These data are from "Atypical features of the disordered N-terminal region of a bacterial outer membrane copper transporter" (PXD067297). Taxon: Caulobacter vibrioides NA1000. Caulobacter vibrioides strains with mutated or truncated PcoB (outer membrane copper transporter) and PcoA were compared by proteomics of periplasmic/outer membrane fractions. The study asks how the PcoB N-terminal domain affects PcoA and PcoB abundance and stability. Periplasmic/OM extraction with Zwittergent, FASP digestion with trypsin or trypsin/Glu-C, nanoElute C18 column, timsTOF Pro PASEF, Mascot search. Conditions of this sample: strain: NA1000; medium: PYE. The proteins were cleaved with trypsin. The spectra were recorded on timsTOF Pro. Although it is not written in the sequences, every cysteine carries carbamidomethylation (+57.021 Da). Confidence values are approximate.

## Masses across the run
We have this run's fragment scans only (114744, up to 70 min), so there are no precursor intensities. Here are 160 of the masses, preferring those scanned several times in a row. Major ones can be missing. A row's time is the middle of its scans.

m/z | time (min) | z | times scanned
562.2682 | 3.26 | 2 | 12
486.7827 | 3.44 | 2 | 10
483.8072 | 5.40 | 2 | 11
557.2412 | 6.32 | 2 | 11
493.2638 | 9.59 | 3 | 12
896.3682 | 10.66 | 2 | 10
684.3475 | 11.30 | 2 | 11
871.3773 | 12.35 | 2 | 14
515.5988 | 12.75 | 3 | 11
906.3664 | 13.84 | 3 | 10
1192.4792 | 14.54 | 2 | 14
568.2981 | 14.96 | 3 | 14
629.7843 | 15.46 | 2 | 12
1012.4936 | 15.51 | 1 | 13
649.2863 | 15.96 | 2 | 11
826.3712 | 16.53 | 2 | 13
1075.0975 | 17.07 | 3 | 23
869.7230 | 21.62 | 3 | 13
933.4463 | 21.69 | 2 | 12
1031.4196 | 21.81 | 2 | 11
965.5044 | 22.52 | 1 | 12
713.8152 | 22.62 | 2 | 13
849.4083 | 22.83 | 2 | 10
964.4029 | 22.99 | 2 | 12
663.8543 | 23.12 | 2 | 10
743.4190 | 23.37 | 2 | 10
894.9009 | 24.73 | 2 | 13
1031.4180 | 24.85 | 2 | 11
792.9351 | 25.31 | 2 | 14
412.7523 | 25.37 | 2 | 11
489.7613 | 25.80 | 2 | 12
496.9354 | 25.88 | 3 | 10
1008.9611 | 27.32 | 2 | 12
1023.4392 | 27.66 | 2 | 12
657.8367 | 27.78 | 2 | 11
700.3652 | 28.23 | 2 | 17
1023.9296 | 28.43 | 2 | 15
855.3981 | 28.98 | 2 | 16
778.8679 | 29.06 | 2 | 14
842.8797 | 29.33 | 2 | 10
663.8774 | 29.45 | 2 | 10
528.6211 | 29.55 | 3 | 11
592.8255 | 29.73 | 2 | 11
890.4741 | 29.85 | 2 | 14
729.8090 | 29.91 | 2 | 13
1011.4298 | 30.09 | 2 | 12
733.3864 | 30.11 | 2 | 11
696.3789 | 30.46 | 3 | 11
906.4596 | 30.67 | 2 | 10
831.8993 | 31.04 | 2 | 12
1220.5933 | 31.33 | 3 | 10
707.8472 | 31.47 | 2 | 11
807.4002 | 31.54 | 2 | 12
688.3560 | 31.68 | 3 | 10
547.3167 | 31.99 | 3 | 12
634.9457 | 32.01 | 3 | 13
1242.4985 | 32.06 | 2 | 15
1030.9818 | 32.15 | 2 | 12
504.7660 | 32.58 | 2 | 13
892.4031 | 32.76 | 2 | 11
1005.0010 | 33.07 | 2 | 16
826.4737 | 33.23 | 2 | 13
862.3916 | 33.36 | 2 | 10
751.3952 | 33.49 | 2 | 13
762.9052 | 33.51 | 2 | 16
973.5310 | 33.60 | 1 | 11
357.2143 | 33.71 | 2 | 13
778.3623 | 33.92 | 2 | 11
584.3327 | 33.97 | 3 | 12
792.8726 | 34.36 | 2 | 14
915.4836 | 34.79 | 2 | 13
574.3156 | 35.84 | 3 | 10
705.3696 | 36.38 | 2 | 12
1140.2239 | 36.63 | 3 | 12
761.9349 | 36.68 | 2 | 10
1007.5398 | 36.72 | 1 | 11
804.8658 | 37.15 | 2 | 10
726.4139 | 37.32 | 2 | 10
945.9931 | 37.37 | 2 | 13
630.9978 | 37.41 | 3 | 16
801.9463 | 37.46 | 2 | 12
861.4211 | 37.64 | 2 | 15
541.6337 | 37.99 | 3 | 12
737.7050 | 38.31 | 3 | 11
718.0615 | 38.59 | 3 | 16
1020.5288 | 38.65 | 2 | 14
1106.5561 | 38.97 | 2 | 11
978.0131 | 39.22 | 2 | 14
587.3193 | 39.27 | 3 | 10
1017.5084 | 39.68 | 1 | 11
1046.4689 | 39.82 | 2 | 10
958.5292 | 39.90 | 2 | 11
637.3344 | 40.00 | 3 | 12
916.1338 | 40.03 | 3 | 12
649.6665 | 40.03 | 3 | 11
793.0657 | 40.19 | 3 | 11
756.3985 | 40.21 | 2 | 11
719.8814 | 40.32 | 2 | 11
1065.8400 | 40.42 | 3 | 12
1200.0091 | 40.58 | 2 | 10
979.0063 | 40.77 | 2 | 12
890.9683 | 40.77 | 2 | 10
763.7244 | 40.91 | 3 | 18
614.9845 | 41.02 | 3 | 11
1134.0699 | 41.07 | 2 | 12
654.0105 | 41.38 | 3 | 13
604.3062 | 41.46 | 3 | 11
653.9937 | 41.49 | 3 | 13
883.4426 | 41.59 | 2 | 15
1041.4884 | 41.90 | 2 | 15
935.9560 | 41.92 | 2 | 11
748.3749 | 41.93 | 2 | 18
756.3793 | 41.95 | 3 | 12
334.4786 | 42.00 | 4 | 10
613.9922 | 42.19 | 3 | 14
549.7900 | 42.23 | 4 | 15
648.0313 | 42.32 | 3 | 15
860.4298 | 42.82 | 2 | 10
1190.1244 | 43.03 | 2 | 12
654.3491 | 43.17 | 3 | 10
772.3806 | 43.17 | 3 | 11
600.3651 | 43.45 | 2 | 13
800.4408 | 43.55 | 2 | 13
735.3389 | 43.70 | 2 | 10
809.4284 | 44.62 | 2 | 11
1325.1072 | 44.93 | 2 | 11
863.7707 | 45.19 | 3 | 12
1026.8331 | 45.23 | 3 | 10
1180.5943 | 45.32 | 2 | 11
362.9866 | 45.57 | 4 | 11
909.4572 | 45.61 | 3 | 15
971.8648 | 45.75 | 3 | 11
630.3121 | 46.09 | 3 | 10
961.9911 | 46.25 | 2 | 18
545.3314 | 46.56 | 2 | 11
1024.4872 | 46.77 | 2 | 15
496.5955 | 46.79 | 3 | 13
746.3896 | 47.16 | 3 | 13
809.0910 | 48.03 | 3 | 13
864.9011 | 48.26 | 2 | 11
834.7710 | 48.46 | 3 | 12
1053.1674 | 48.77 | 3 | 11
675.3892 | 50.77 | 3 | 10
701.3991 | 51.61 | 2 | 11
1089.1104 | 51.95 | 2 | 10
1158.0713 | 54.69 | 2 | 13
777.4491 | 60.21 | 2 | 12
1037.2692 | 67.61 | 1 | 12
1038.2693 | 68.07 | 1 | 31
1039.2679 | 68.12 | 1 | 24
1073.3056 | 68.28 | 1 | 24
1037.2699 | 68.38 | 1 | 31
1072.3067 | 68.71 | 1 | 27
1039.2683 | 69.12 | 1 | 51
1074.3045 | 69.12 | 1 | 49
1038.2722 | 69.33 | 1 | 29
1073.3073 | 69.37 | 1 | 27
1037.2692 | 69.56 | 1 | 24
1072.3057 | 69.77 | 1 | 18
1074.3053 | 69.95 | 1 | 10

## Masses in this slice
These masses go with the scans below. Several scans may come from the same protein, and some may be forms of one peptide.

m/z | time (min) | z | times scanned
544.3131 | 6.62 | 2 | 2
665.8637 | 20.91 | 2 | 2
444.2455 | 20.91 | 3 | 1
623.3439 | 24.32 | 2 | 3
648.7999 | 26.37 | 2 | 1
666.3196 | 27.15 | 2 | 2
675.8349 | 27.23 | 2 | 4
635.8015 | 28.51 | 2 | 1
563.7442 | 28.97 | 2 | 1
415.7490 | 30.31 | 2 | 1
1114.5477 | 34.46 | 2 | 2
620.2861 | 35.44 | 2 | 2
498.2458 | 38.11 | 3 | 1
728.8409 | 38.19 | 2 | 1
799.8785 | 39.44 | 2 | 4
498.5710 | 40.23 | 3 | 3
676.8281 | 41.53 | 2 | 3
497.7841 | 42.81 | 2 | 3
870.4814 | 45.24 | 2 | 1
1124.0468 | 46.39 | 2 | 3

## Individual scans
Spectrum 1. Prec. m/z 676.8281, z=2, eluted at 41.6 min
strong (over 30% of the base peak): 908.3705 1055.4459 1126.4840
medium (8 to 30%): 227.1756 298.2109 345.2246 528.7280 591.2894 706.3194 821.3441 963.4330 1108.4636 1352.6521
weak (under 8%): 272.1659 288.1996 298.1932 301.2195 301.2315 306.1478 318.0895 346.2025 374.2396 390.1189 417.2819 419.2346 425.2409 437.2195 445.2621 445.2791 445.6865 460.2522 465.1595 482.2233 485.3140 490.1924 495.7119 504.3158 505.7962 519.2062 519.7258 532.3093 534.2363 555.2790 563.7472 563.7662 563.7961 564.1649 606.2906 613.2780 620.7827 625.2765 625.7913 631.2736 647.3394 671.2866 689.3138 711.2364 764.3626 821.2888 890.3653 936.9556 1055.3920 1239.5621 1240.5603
Ions assigned: 288.1996 = y2; 345.2246 = y3; 460.2522 = y4; 591.2894 = y5; 706.3194 = y6; 821.3441 = y7; 908.3705 = y8; 1055.4459 = y9; 1126.4840 = y10; 563.7472 = y10++; 1239.5621 = y11; 227.1756 = b2; 298.2109 = b3; 445.2791 = b4; 532.3093 = b5; 647.3394 = b6; 890.3653 = y8-H2O; 445.6865 = y8-H2O++; 1108.4636 = y10-H2O; 504.3158 = a5; 1352.6521 = precursor; 465.1595 = int. FSDD; 1240.5603 = y11 isotope
Possible identities:
#1 LIAFSDDMDGLR, 0.99

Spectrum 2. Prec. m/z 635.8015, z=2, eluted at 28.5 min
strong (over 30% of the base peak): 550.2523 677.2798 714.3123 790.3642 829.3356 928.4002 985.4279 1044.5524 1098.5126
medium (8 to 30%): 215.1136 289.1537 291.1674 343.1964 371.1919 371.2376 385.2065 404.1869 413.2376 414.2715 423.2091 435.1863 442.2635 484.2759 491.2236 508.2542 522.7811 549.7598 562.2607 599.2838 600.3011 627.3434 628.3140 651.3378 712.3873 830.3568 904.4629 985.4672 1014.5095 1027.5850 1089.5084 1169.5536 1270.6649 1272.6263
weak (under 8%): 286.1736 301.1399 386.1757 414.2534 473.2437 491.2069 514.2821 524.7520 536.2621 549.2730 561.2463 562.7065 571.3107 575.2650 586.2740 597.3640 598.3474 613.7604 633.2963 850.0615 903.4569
Ions assigned: 291.1674 = y3; 714.3123 = y6; 829.3356 = y7; 928.4002 = y8; 985.4279 = y9; 1098.5126 = y10; 549.7598 = y10++; 1169.5536 = y11; 286.1736 = b3; 343.1964 = b4; 442.2635 = b5; 414.2715 = a5; 385.2065 = int. LGVD; 435.1863 = int. GVDY
Possible identities:
#1 TALGVDYEMSGK, 0.99

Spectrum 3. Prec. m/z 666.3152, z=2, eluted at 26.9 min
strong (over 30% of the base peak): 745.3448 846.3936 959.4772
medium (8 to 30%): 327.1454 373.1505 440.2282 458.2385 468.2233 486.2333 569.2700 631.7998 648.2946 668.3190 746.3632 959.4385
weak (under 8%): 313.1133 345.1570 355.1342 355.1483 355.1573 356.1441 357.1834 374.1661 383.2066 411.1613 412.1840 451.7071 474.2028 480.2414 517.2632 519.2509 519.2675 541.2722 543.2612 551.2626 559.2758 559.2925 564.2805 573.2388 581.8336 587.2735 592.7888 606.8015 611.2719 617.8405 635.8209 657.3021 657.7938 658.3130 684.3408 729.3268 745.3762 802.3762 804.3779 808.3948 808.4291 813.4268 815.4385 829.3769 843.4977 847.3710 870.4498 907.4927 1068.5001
Ions assigned: 519.2509 = y4; 648.2946 = y5; 745.3448 = y6; 846.3936 = y7; 959.4772 = y8; 480.2414 = y8++; 373.1505 = b3; 486.2333 = b4; 684.3408 = b6; 374.1661 = y3-NH3; 564.2805 = y9-H2O++; 592.7888 = y10-H2O++; 468.2233 = b4-H2O; 569.2700 = b5-H2O; 345.1570 = a3; 458.2385 = a4; 657.3021 = precursor-H2O++; 657.7938 = precursor-NH3++; 355.1573 = int. PEQ
Possible identities:
#1 EGWITPEQESR, 0.99

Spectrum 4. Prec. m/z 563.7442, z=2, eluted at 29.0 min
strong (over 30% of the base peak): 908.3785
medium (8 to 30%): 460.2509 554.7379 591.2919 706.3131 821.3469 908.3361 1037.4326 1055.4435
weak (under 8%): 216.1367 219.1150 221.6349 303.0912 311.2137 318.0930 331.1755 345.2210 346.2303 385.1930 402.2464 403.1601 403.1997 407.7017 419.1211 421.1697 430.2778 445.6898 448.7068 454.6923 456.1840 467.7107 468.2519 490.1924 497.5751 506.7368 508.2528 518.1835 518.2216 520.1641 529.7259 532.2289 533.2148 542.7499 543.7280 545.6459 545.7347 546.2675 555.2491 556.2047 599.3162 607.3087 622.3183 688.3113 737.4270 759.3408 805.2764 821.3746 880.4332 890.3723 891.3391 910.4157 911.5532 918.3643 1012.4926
Against scan 1, this peptide measures about 226.17 Da lighter. Recurring here: that scan's y3, y4, y5, y6, y7, y8 and y9. Moved by the same mass: that scan's b4 to 219.1150 (b2 here), b6 to 421.1697 (b4 here).
Ions assigned: 345.2210 = y3; 460.2509 = y4; 591.2919 = y5; 706.3131 = y6; 821.3469 = y7; 908.3785 = y8; 454.6923 = y8++; 1055.4435 = y9; 219.1150 = b2; 421.1697 = b4; 688.3113 = y6-H2O; 890.3723 = y8-H2O; 891.3391 = y8-NH3; 445.6898 = y8-H2O++; 1037.4326 = y9-H2O; 403.1601 = b4-H2O; 518.1835 = b5-H2O; 554.7379 = precursor-H2O++; 318.0930 = int. SDD; 419.1211 = int. DMDG
Possible identities:
#1 AFSDDMDGLR, 0.99

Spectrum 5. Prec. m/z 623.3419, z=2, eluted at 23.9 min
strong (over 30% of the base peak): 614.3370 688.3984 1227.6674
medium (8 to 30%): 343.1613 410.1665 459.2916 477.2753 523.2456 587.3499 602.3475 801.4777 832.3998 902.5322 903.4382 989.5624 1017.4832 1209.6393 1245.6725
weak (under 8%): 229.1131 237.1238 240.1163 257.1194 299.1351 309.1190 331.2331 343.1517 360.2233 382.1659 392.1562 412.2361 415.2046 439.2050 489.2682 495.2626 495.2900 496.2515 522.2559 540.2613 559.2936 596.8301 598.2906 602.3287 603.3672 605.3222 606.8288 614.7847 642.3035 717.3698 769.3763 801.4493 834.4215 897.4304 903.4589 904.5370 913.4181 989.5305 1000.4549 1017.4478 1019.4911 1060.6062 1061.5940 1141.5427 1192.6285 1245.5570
Ions assigned: 331.2331 = y3; 459.2916 = y4; 587.3499 = y5; 688.3984 = y6; 801.4777 = y7; 902.5322 = y8; 989.5624 = y9; 495.2900 = y9++; 1060.6062 = y10; 257.1194 = b3; 642.3035 = b7-NH3; 769.3763 = b8-H2O; 897.4304 = b9-H2O; 614.3370 = precursor-H2O++; 1245.6725 = precursor
Possible identities:
#1 QGASTLTQQLAK, 0.99

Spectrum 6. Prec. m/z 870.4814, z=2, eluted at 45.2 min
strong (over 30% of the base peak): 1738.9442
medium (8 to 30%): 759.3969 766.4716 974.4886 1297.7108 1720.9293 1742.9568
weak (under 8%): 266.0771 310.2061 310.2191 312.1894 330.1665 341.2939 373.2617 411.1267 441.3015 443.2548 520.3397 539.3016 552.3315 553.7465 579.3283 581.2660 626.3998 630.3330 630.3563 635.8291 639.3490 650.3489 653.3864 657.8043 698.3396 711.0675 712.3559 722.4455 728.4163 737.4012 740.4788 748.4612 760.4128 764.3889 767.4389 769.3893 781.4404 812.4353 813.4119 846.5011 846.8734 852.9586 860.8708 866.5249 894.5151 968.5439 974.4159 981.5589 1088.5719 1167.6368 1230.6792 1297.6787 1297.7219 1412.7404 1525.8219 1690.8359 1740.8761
Ions assigned: 630.3563 = y6; 759.3969 = y7; 974.4886 = y9; 1297.7108 = y12; 1412.7404 = y13; 1525.8219 = y14; 443.2548 = b4; 653.3864 = b6; 766.4716 = b7; 981.5589 = b9; 1167.6368 = b11; 748.4612 = b7-H2O; 330.1665 = int. TID
Possible identities:
#1 LTIDPLLQSEGAEVVR, 0.99

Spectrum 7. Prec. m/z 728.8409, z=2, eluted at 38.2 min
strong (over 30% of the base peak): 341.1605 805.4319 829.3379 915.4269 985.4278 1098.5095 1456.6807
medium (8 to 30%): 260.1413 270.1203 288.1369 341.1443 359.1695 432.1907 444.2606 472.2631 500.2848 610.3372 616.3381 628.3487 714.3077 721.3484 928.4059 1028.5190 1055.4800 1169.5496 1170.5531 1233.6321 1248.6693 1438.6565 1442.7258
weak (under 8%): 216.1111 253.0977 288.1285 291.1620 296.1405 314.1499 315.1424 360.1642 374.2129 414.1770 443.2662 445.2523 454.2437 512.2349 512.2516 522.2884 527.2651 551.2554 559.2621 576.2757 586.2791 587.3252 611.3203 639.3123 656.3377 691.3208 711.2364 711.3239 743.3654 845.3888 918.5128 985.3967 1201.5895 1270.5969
Relative to scan 2, the neutral mass is about 186.08 Da heavier. Recurring here: scan 2's y3, y6, y7, y8, y9, y10 and y11. Moved by the same mass: that scan's b3 to 472.2631 (b4 here), b5 to 628.3487 (b6 here).
Ions assigned: 291.1620 = y3; 551.2554 = y5; 714.3077 = y6; 829.3379 = y7; 928.4059 = y8; 985.4278 = y9; 1098.5095 = y10; 1169.5496 = y11; 1270.5969 = y12; 288.1369 = b2; 359.1695 = b3; 472.2631 = b4; 628.3487 = b6; 743.3654 = b7; 576.2757 = y11-H2O++; 270.1203 = b2-H2O; 341.1605 = b3-H2O; 454.2437 = b4-H2O; 610.3372 = b6-H2O; 260.1413 = a2; 444.2606 = a4; 1456.6807 = precursor; 1170.5531 = y11 isotope
Possible identities:
#1 WTALGVDYEMSGK, 0.99

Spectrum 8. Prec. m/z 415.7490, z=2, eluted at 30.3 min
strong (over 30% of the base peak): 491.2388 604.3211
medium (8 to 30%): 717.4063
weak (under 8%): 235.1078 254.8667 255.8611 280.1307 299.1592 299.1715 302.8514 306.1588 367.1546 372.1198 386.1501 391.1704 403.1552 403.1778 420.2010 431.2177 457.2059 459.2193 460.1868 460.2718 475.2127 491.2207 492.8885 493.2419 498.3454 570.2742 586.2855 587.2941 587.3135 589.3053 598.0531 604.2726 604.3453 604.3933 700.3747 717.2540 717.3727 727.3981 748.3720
Ions assigned: 306.1588 = y2; 420.2010 = y3; 491.2388 = y4; 604.3211 = y5; 717.4063 = y6; 403.1778 = y3-NH3; 587.2941 = y5-NH3; 700.3747 = y6-NH3; 299.1715 = int. LAN
Possible identities:
#1 LILANMR, 0.99

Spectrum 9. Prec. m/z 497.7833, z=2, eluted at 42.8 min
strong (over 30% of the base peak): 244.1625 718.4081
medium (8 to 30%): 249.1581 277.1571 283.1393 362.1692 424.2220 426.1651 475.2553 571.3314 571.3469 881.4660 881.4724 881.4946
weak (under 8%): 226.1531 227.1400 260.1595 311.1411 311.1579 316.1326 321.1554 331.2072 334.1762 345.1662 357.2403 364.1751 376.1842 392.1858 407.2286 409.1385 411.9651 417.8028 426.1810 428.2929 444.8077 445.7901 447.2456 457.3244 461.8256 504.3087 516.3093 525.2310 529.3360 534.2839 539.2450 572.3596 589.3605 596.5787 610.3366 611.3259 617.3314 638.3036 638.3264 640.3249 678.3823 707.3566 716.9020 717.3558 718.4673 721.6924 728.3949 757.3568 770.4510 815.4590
Ions assigned: 244.1625 = y2; 571.3469 = y5; 718.4081 = y6; 881.4724 = y7; 277.1571 = b2; 424.2220 = b3; 539.2450 = b4; 638.3264 = b5; 226.1531 = y2-H2O; 227.1400 = y2-NH3; 249.1581 = a2; 362.1692 = int. FDV; 426.1651 = int. YFD; 475.2553 = int. FDVI; 525.2310 = int. YFDV
Possible identities:
#1 LYFDVIPK, 0.99

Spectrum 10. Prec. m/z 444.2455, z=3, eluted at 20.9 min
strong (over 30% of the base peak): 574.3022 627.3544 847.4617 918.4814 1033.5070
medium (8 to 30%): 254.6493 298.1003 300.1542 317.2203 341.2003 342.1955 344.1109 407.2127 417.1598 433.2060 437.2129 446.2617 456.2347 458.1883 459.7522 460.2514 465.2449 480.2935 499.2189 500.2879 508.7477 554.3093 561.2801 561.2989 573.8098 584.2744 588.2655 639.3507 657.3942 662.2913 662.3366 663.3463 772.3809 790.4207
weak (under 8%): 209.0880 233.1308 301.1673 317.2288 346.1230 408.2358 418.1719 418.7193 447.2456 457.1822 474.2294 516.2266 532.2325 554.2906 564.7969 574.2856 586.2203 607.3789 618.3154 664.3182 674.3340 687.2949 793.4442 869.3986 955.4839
Ions assigned: 317.2203 = y3; 446.2617 = y4; 561.2801 = y5; 662.3366 = y6; 790.4207 = y7; 847.4617 = y8; 918.4814 = y9; 459.7522 = y9++; 1033.5070 = y10; 573.8098 = y11++; 508.7477 = y10-NH3++; 564.7969 = y11-H2O++; 300.1542 = int. IDA; 346.1230 = int. TDE; 417.1598 = int. TDEA; 460.2514 = y9++ isotope
Possible identities:
#1 ALIDAGKTDEAVK, 0.99

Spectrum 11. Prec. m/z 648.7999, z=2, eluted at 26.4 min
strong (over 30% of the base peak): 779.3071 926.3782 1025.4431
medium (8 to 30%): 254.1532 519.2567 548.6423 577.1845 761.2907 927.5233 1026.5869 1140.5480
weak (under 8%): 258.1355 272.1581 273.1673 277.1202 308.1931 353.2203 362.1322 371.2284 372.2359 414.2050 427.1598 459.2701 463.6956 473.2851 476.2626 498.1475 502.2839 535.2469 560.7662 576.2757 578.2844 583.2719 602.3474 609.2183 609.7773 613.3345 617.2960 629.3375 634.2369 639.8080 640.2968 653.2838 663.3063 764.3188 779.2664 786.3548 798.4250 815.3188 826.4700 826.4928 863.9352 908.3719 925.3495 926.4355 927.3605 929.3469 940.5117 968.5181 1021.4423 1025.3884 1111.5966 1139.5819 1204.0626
Ions assigned: 779.3071 = y7; 926.3782 = y8; 463.6956 = y8++; 1025.4431 = y9; 272.1581 = b3; 371.2284 = b4; 761.2907 = y7-H2O; 908.3719 = y8-H2O; 560.7662 = y10-H2O++; 254.1532 = b3-H2O; 353.2203 = b4-H2O; 629.3375 = b6-H2O; 639.8080 = precursor-H2O++; 640.2968 = precursor-NH3++; 277.1202 = int. FE
Possible identities:
#1 GTIVFEDEDGSK, 0.90

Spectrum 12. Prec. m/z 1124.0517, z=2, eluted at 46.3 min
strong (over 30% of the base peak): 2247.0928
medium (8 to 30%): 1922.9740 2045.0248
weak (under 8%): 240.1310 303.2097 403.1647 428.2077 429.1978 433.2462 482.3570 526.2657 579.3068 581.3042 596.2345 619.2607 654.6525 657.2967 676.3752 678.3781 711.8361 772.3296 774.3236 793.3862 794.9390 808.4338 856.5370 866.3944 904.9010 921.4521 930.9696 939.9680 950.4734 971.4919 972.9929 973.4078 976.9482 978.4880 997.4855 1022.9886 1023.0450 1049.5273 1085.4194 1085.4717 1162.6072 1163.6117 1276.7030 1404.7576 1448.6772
Ions assigned: 579.3068 = y5; 678.3781 = y6; 921.4521 = y8; 1049.5273 = y9; 1162.6072 = y10; 1404.7576 = y12; 2045.0248 = y19; 657.2967 = b7; 772.3296 = b8; 1085.4717 = b11; 2247.0928 = precursor
Possible identities:
#1 AMPAGTQDAELIQNEVFEVGK, 0.90

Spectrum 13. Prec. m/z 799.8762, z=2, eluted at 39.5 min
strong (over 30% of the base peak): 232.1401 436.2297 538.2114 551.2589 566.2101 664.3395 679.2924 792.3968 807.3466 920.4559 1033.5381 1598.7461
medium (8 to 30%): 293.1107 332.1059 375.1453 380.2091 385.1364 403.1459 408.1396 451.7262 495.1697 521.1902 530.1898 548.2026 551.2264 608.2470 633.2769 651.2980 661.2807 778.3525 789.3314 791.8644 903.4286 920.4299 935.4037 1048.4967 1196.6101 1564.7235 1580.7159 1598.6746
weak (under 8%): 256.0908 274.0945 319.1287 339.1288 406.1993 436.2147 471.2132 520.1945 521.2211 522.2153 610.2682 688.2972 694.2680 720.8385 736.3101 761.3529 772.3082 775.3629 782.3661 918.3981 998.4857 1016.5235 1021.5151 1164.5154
Ions assigned: 232.1401 = y2; 436.2297 = y4; 551.2589 = y5; 664.3395 = y6; 792.3968 = y7; 920.4559 = y8; 1033.5381 = y9; 1196.6101 = y10; 720.8385 = y12++; 403.1459 = b4; 566.2101 = b5; 679.2924 = b6; 807.3466 = b7; 935.4037 = b8; 1048.4967 = b9; 775.3629 = y7-NH3; 903.4286 = y8-NH3; 451.7262 = y8-H2O++; 1016.5235 = y9-NH3; 256.0908 = b3-H2O; 385.1364 = b4-H2O; 548.2026 = b5-H2O; 661.2807 = b6-H2O; 789.3314 = b7-H2O; 538.2114 = a5; 651.2980 = a6; 1598.7461 = precursor; 293.1107 = int. EY; 332.1059 = int. SDE; 406.1993 = int. EYL; 408.1396 = int. DEY; 495.1697 = int. SDEY; 521.2211 = int. DEYL
Possible identities:
#1 ASDEYLQQLDGFGR, 0.99

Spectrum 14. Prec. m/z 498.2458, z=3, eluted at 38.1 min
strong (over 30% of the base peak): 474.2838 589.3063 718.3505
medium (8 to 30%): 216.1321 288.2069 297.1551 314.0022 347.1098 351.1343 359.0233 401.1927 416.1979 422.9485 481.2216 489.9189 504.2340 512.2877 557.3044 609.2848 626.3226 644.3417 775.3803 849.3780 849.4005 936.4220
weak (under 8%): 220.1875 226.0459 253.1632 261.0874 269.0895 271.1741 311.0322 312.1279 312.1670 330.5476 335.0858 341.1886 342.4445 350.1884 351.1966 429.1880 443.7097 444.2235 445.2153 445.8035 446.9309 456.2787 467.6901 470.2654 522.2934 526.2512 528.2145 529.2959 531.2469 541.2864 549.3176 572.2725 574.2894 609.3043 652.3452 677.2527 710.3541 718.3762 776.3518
Ions assigned: 288.2069 = y2; 474.2838 = y3; 589.3063 = y4; 718.3505 = y5; 849.4005 = y6; 936.4220 = y7; 216.1321 = b2; 444.2235 = b5; 557.3044 = b6; 644.3417 = b7; 775.3803 = b8; 271.1741 = y2-NH3; 572.2725 = y4-NH3; 416.1979 = y6-H2O++; 626.3226 = b7-H2O; 443.7097 = b9-H2O++
Possible identities:
#1 SKGNGLSMEDWLR, 0.99

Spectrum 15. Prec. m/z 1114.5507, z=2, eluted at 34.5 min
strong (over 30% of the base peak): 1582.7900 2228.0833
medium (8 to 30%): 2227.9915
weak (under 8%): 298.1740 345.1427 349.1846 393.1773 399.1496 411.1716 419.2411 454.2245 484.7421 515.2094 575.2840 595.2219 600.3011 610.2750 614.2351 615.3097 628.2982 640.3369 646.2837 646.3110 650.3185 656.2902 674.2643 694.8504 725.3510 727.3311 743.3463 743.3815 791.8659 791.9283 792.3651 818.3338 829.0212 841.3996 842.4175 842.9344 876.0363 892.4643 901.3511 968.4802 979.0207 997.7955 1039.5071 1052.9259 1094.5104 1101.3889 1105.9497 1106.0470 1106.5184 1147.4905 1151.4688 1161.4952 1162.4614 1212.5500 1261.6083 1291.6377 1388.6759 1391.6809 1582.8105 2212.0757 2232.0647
Ions assigned: 419.2411 = y3; 968.4802 = y8; 1291.6377 = y11; 1388.6759 = y12; 694.8504 = y12++; 743.3815 = y13++; 1582.7900 = y14; 842.4175 = y15++; 646.3110 = b7; 743.3463 = b8; 628.2982 = b7-H2O; 725.3510 = b8-H2O; 1106.0470 = precursor-NH3++; 2228.0833 = precursor; 345.1427 = int. SDAA; 615.3097 = int. PPPPPE
Possible identities:
#1 LSSDAATPPPPPEPPPEEPFR, 0.90

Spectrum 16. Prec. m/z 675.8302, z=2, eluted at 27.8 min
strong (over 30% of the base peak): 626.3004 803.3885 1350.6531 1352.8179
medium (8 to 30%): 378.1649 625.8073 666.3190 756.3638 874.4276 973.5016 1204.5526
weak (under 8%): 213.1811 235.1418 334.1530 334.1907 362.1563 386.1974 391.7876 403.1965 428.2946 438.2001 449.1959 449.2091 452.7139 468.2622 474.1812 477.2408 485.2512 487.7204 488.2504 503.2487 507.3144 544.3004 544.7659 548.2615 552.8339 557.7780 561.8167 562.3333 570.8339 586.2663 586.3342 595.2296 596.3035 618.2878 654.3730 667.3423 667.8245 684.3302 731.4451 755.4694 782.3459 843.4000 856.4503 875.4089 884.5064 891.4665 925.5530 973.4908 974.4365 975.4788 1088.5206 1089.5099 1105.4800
Ions assigned: 666.3190 = y6; 803.3885 = y7; 874.4276 = y8; 973.4908 = y9; 1088.5206 = y10; 544.7659 = y10++; 626.3004 = y11++; 378.1649 = b3; 477.2408 = b4; 548.2615 = b5; 756.3638 = b7; 843.4000 = b8; 974.4365 = b9; 487.7204 = b9++; 1105.4800 = b10; 1204.5526 = b11; 235.1418 = a2; 1350.6531 = precursor; 362.1563 = int. MMV
Possible identities:
#1 VYDVAHASMMVK, 0.99

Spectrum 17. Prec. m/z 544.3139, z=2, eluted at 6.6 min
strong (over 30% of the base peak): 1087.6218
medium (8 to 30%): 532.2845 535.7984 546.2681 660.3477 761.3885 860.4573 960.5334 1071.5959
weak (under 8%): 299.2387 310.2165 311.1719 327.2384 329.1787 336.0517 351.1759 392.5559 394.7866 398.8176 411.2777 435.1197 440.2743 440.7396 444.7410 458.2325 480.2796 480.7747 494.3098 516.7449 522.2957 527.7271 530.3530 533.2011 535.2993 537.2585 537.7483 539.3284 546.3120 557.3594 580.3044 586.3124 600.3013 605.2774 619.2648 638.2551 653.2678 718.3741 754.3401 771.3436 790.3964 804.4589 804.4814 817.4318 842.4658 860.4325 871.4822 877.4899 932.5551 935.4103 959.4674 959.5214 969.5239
Ions assigned: 532.2845 = y5; 660.3477 = y6; 761.3885 = y7; 860.4573 = y8; 959.5214 = y9; 327.2384 = b3; 458.2325 = y4-NH3; 310.2165 = b3-NH3; 535.7984 = precursor-NH3++; 1087.6218 = precursor; 311.1719 = int. VTQ-H2O; 329.1787 = int. VTQ
Possible identities:
#1 KVVTQGTAQR, 0.99

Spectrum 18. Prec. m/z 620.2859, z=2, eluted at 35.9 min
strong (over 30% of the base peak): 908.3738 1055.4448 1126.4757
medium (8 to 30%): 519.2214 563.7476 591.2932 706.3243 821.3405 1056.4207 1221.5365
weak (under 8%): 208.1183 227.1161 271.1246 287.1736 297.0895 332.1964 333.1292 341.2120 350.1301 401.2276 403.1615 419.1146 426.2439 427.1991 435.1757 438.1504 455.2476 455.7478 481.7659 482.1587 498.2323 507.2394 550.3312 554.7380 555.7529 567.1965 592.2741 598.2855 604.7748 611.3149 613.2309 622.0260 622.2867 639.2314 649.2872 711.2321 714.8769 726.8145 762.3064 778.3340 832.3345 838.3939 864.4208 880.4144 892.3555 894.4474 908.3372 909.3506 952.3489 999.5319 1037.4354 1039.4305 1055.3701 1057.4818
Compared with scan 4, the neutral mass is about 113.08 Da heavier. Shared peaks include that scan's y5, y6, y7, y8 and y9. Shifted by that mass: scan 4's b2 to 332.1964 (b3 here).
Ions assigned: 591.2932 = y5; 706.3243 = y6; 821.3405 = y7; 908.3738 = y8; 1055.4448 = y9; 1126.4757 = y10; 563.7476 = y10++; 332.1964 = b3; 649.2872 = b6; 1037.4354 = y9-H2O; 519.2214 = y9-H2O++; 554.7380 = y10-H2O++; 762.3064 = b7-H2O
Possible identities:
#1 IAFSDDMDGLR, 0.99

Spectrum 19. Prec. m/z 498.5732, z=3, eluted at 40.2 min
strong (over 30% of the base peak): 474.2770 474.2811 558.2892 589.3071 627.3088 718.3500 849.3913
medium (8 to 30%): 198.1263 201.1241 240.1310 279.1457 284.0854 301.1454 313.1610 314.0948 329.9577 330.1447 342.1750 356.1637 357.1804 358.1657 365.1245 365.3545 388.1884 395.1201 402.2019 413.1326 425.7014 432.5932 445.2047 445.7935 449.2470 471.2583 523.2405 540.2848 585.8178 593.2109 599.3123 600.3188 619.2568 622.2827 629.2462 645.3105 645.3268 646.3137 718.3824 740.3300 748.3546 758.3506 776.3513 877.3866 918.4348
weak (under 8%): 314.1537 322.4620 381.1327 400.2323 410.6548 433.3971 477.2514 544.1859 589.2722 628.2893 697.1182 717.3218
Relative to scan 14, the neutral mass is about 0.98 Da heavier. Recurring here: that scan's y3, y4, y5 and y6. Moved by the same mass: scan 14's b5 to 445.2047, b6 to 558.2892, b7 to 645.3268, b8 to 776.3513.
Ions assigned: 474.2811 = y3; 589.3071 = y4; 718.3500 = y5; 849.3913 = y6; 388.1884 = b4; 445.2047 = b5; 558.2892 = b6; 645.3268 = b7; 776.3513 = b8; 198.1263 = b2-H2O; 540.2848 = b6-H2O; 627.3088 = b7-H2O; 628.2893 = b7-NH3; 314.1537 = b7-H2O++; 758.3506 = b8-H2O; 201.1241 = int. LS
Possible identities:
#1 SKGN[+0.9840]GLSMEDWLR, 0.95

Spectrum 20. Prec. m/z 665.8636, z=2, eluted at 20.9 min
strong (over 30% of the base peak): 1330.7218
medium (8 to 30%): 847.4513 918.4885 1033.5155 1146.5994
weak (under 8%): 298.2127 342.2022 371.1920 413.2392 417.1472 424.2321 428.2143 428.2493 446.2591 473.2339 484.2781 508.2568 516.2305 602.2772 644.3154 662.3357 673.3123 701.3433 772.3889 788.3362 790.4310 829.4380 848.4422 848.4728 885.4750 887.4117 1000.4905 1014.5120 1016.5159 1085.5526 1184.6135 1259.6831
The same neutral mass as scan 10, at another charge and at about the same time. Recurring here: that scan's y4, y6, y7, y8, y9 and y10.
Ions assigned: 446.2591 = y4; 662.3357 = y6; 790.4310 = y7; 847.4513 = y8; 424.2321 = y8++; 918.4885 = y9; 1033.5155 = y10; 1146.5994 = y11; 1259.6831 = y12; 298.2127 = b3; 413.2392 = b4; 484.2781 = b5; 885.4750 = b9; 1014.5120 = b10; 1085.5526 = b11; 1184.6135 = b12; 428.2493 = y4-H2O; 829.4380 = y8-H2O; 508.2568 = y10-H2O++; 1330.7218 = precursor; 342.2022 = int. LID
Possible identities:
#1 ALIDAGKTDEAVK, 0.99

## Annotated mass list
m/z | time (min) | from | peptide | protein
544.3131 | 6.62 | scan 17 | KVVTQGTAQR | pbpC
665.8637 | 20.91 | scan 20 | ALIDAGKTDEAVK | lysS
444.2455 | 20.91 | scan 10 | ALIDAGKTDEAVK | lysS
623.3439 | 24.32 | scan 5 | QGASTLTQQLAK | pbpC
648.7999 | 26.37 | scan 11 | GTIVFEDEDGSK | lysS
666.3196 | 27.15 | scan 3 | EGWITPEQESR | pbpC
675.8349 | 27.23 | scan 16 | VYDVAHASMMVK | pbpC
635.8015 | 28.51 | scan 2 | TALGVDYEMSGK | lysS
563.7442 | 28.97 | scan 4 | AFSDDMDGLR | lysS
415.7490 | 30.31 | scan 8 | LILANMR | pbpC
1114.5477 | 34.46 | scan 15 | LSSDAATPPPPPEPPPEEPFR | pbpC
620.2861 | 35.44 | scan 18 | IAFSDDMDGLR | lysS
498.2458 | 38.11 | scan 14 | SKGNGLSMEDWLR | lysS
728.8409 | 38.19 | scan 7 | WTALGVDYEMSGK | lysS
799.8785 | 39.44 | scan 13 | ASDEYLQQLDGFGR | lysS
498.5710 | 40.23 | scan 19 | SKGN[+0.9840]GLSMEDWLR | lysS
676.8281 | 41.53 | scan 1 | LIAFSDDMDGLR | lysS
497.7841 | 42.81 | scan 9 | LYFDVIPK | lysS
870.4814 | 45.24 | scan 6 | LTIDPLLQSEGAEVVR | pbpC
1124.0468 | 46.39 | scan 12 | AMPAGTQDAELIQNEVFEVGK | lysS

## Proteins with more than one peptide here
- Scans 1, 2, 4, 7, 9, 10, 11, 12, 13, 14, 18, 19 and 20: 11 peptides of Lysine--tRNA ligase (lysS, B8GXH3). These scans cover residues 43-55, 106-117, 239-250, 272-284, 324-336, 357-378 and 484-504 of its 552 residues.
- Scans 3, 5, 6, 8, 15, 16 and 17: 7 peptides of Multimodular transpeptidase-transglycosylase PbpC (pbpC, A0A0H3CES2). These scans cover residues 47-67, 201-212, 309-315, 317-327, 372-387, 583-594 and 598-607 of its 733 residues.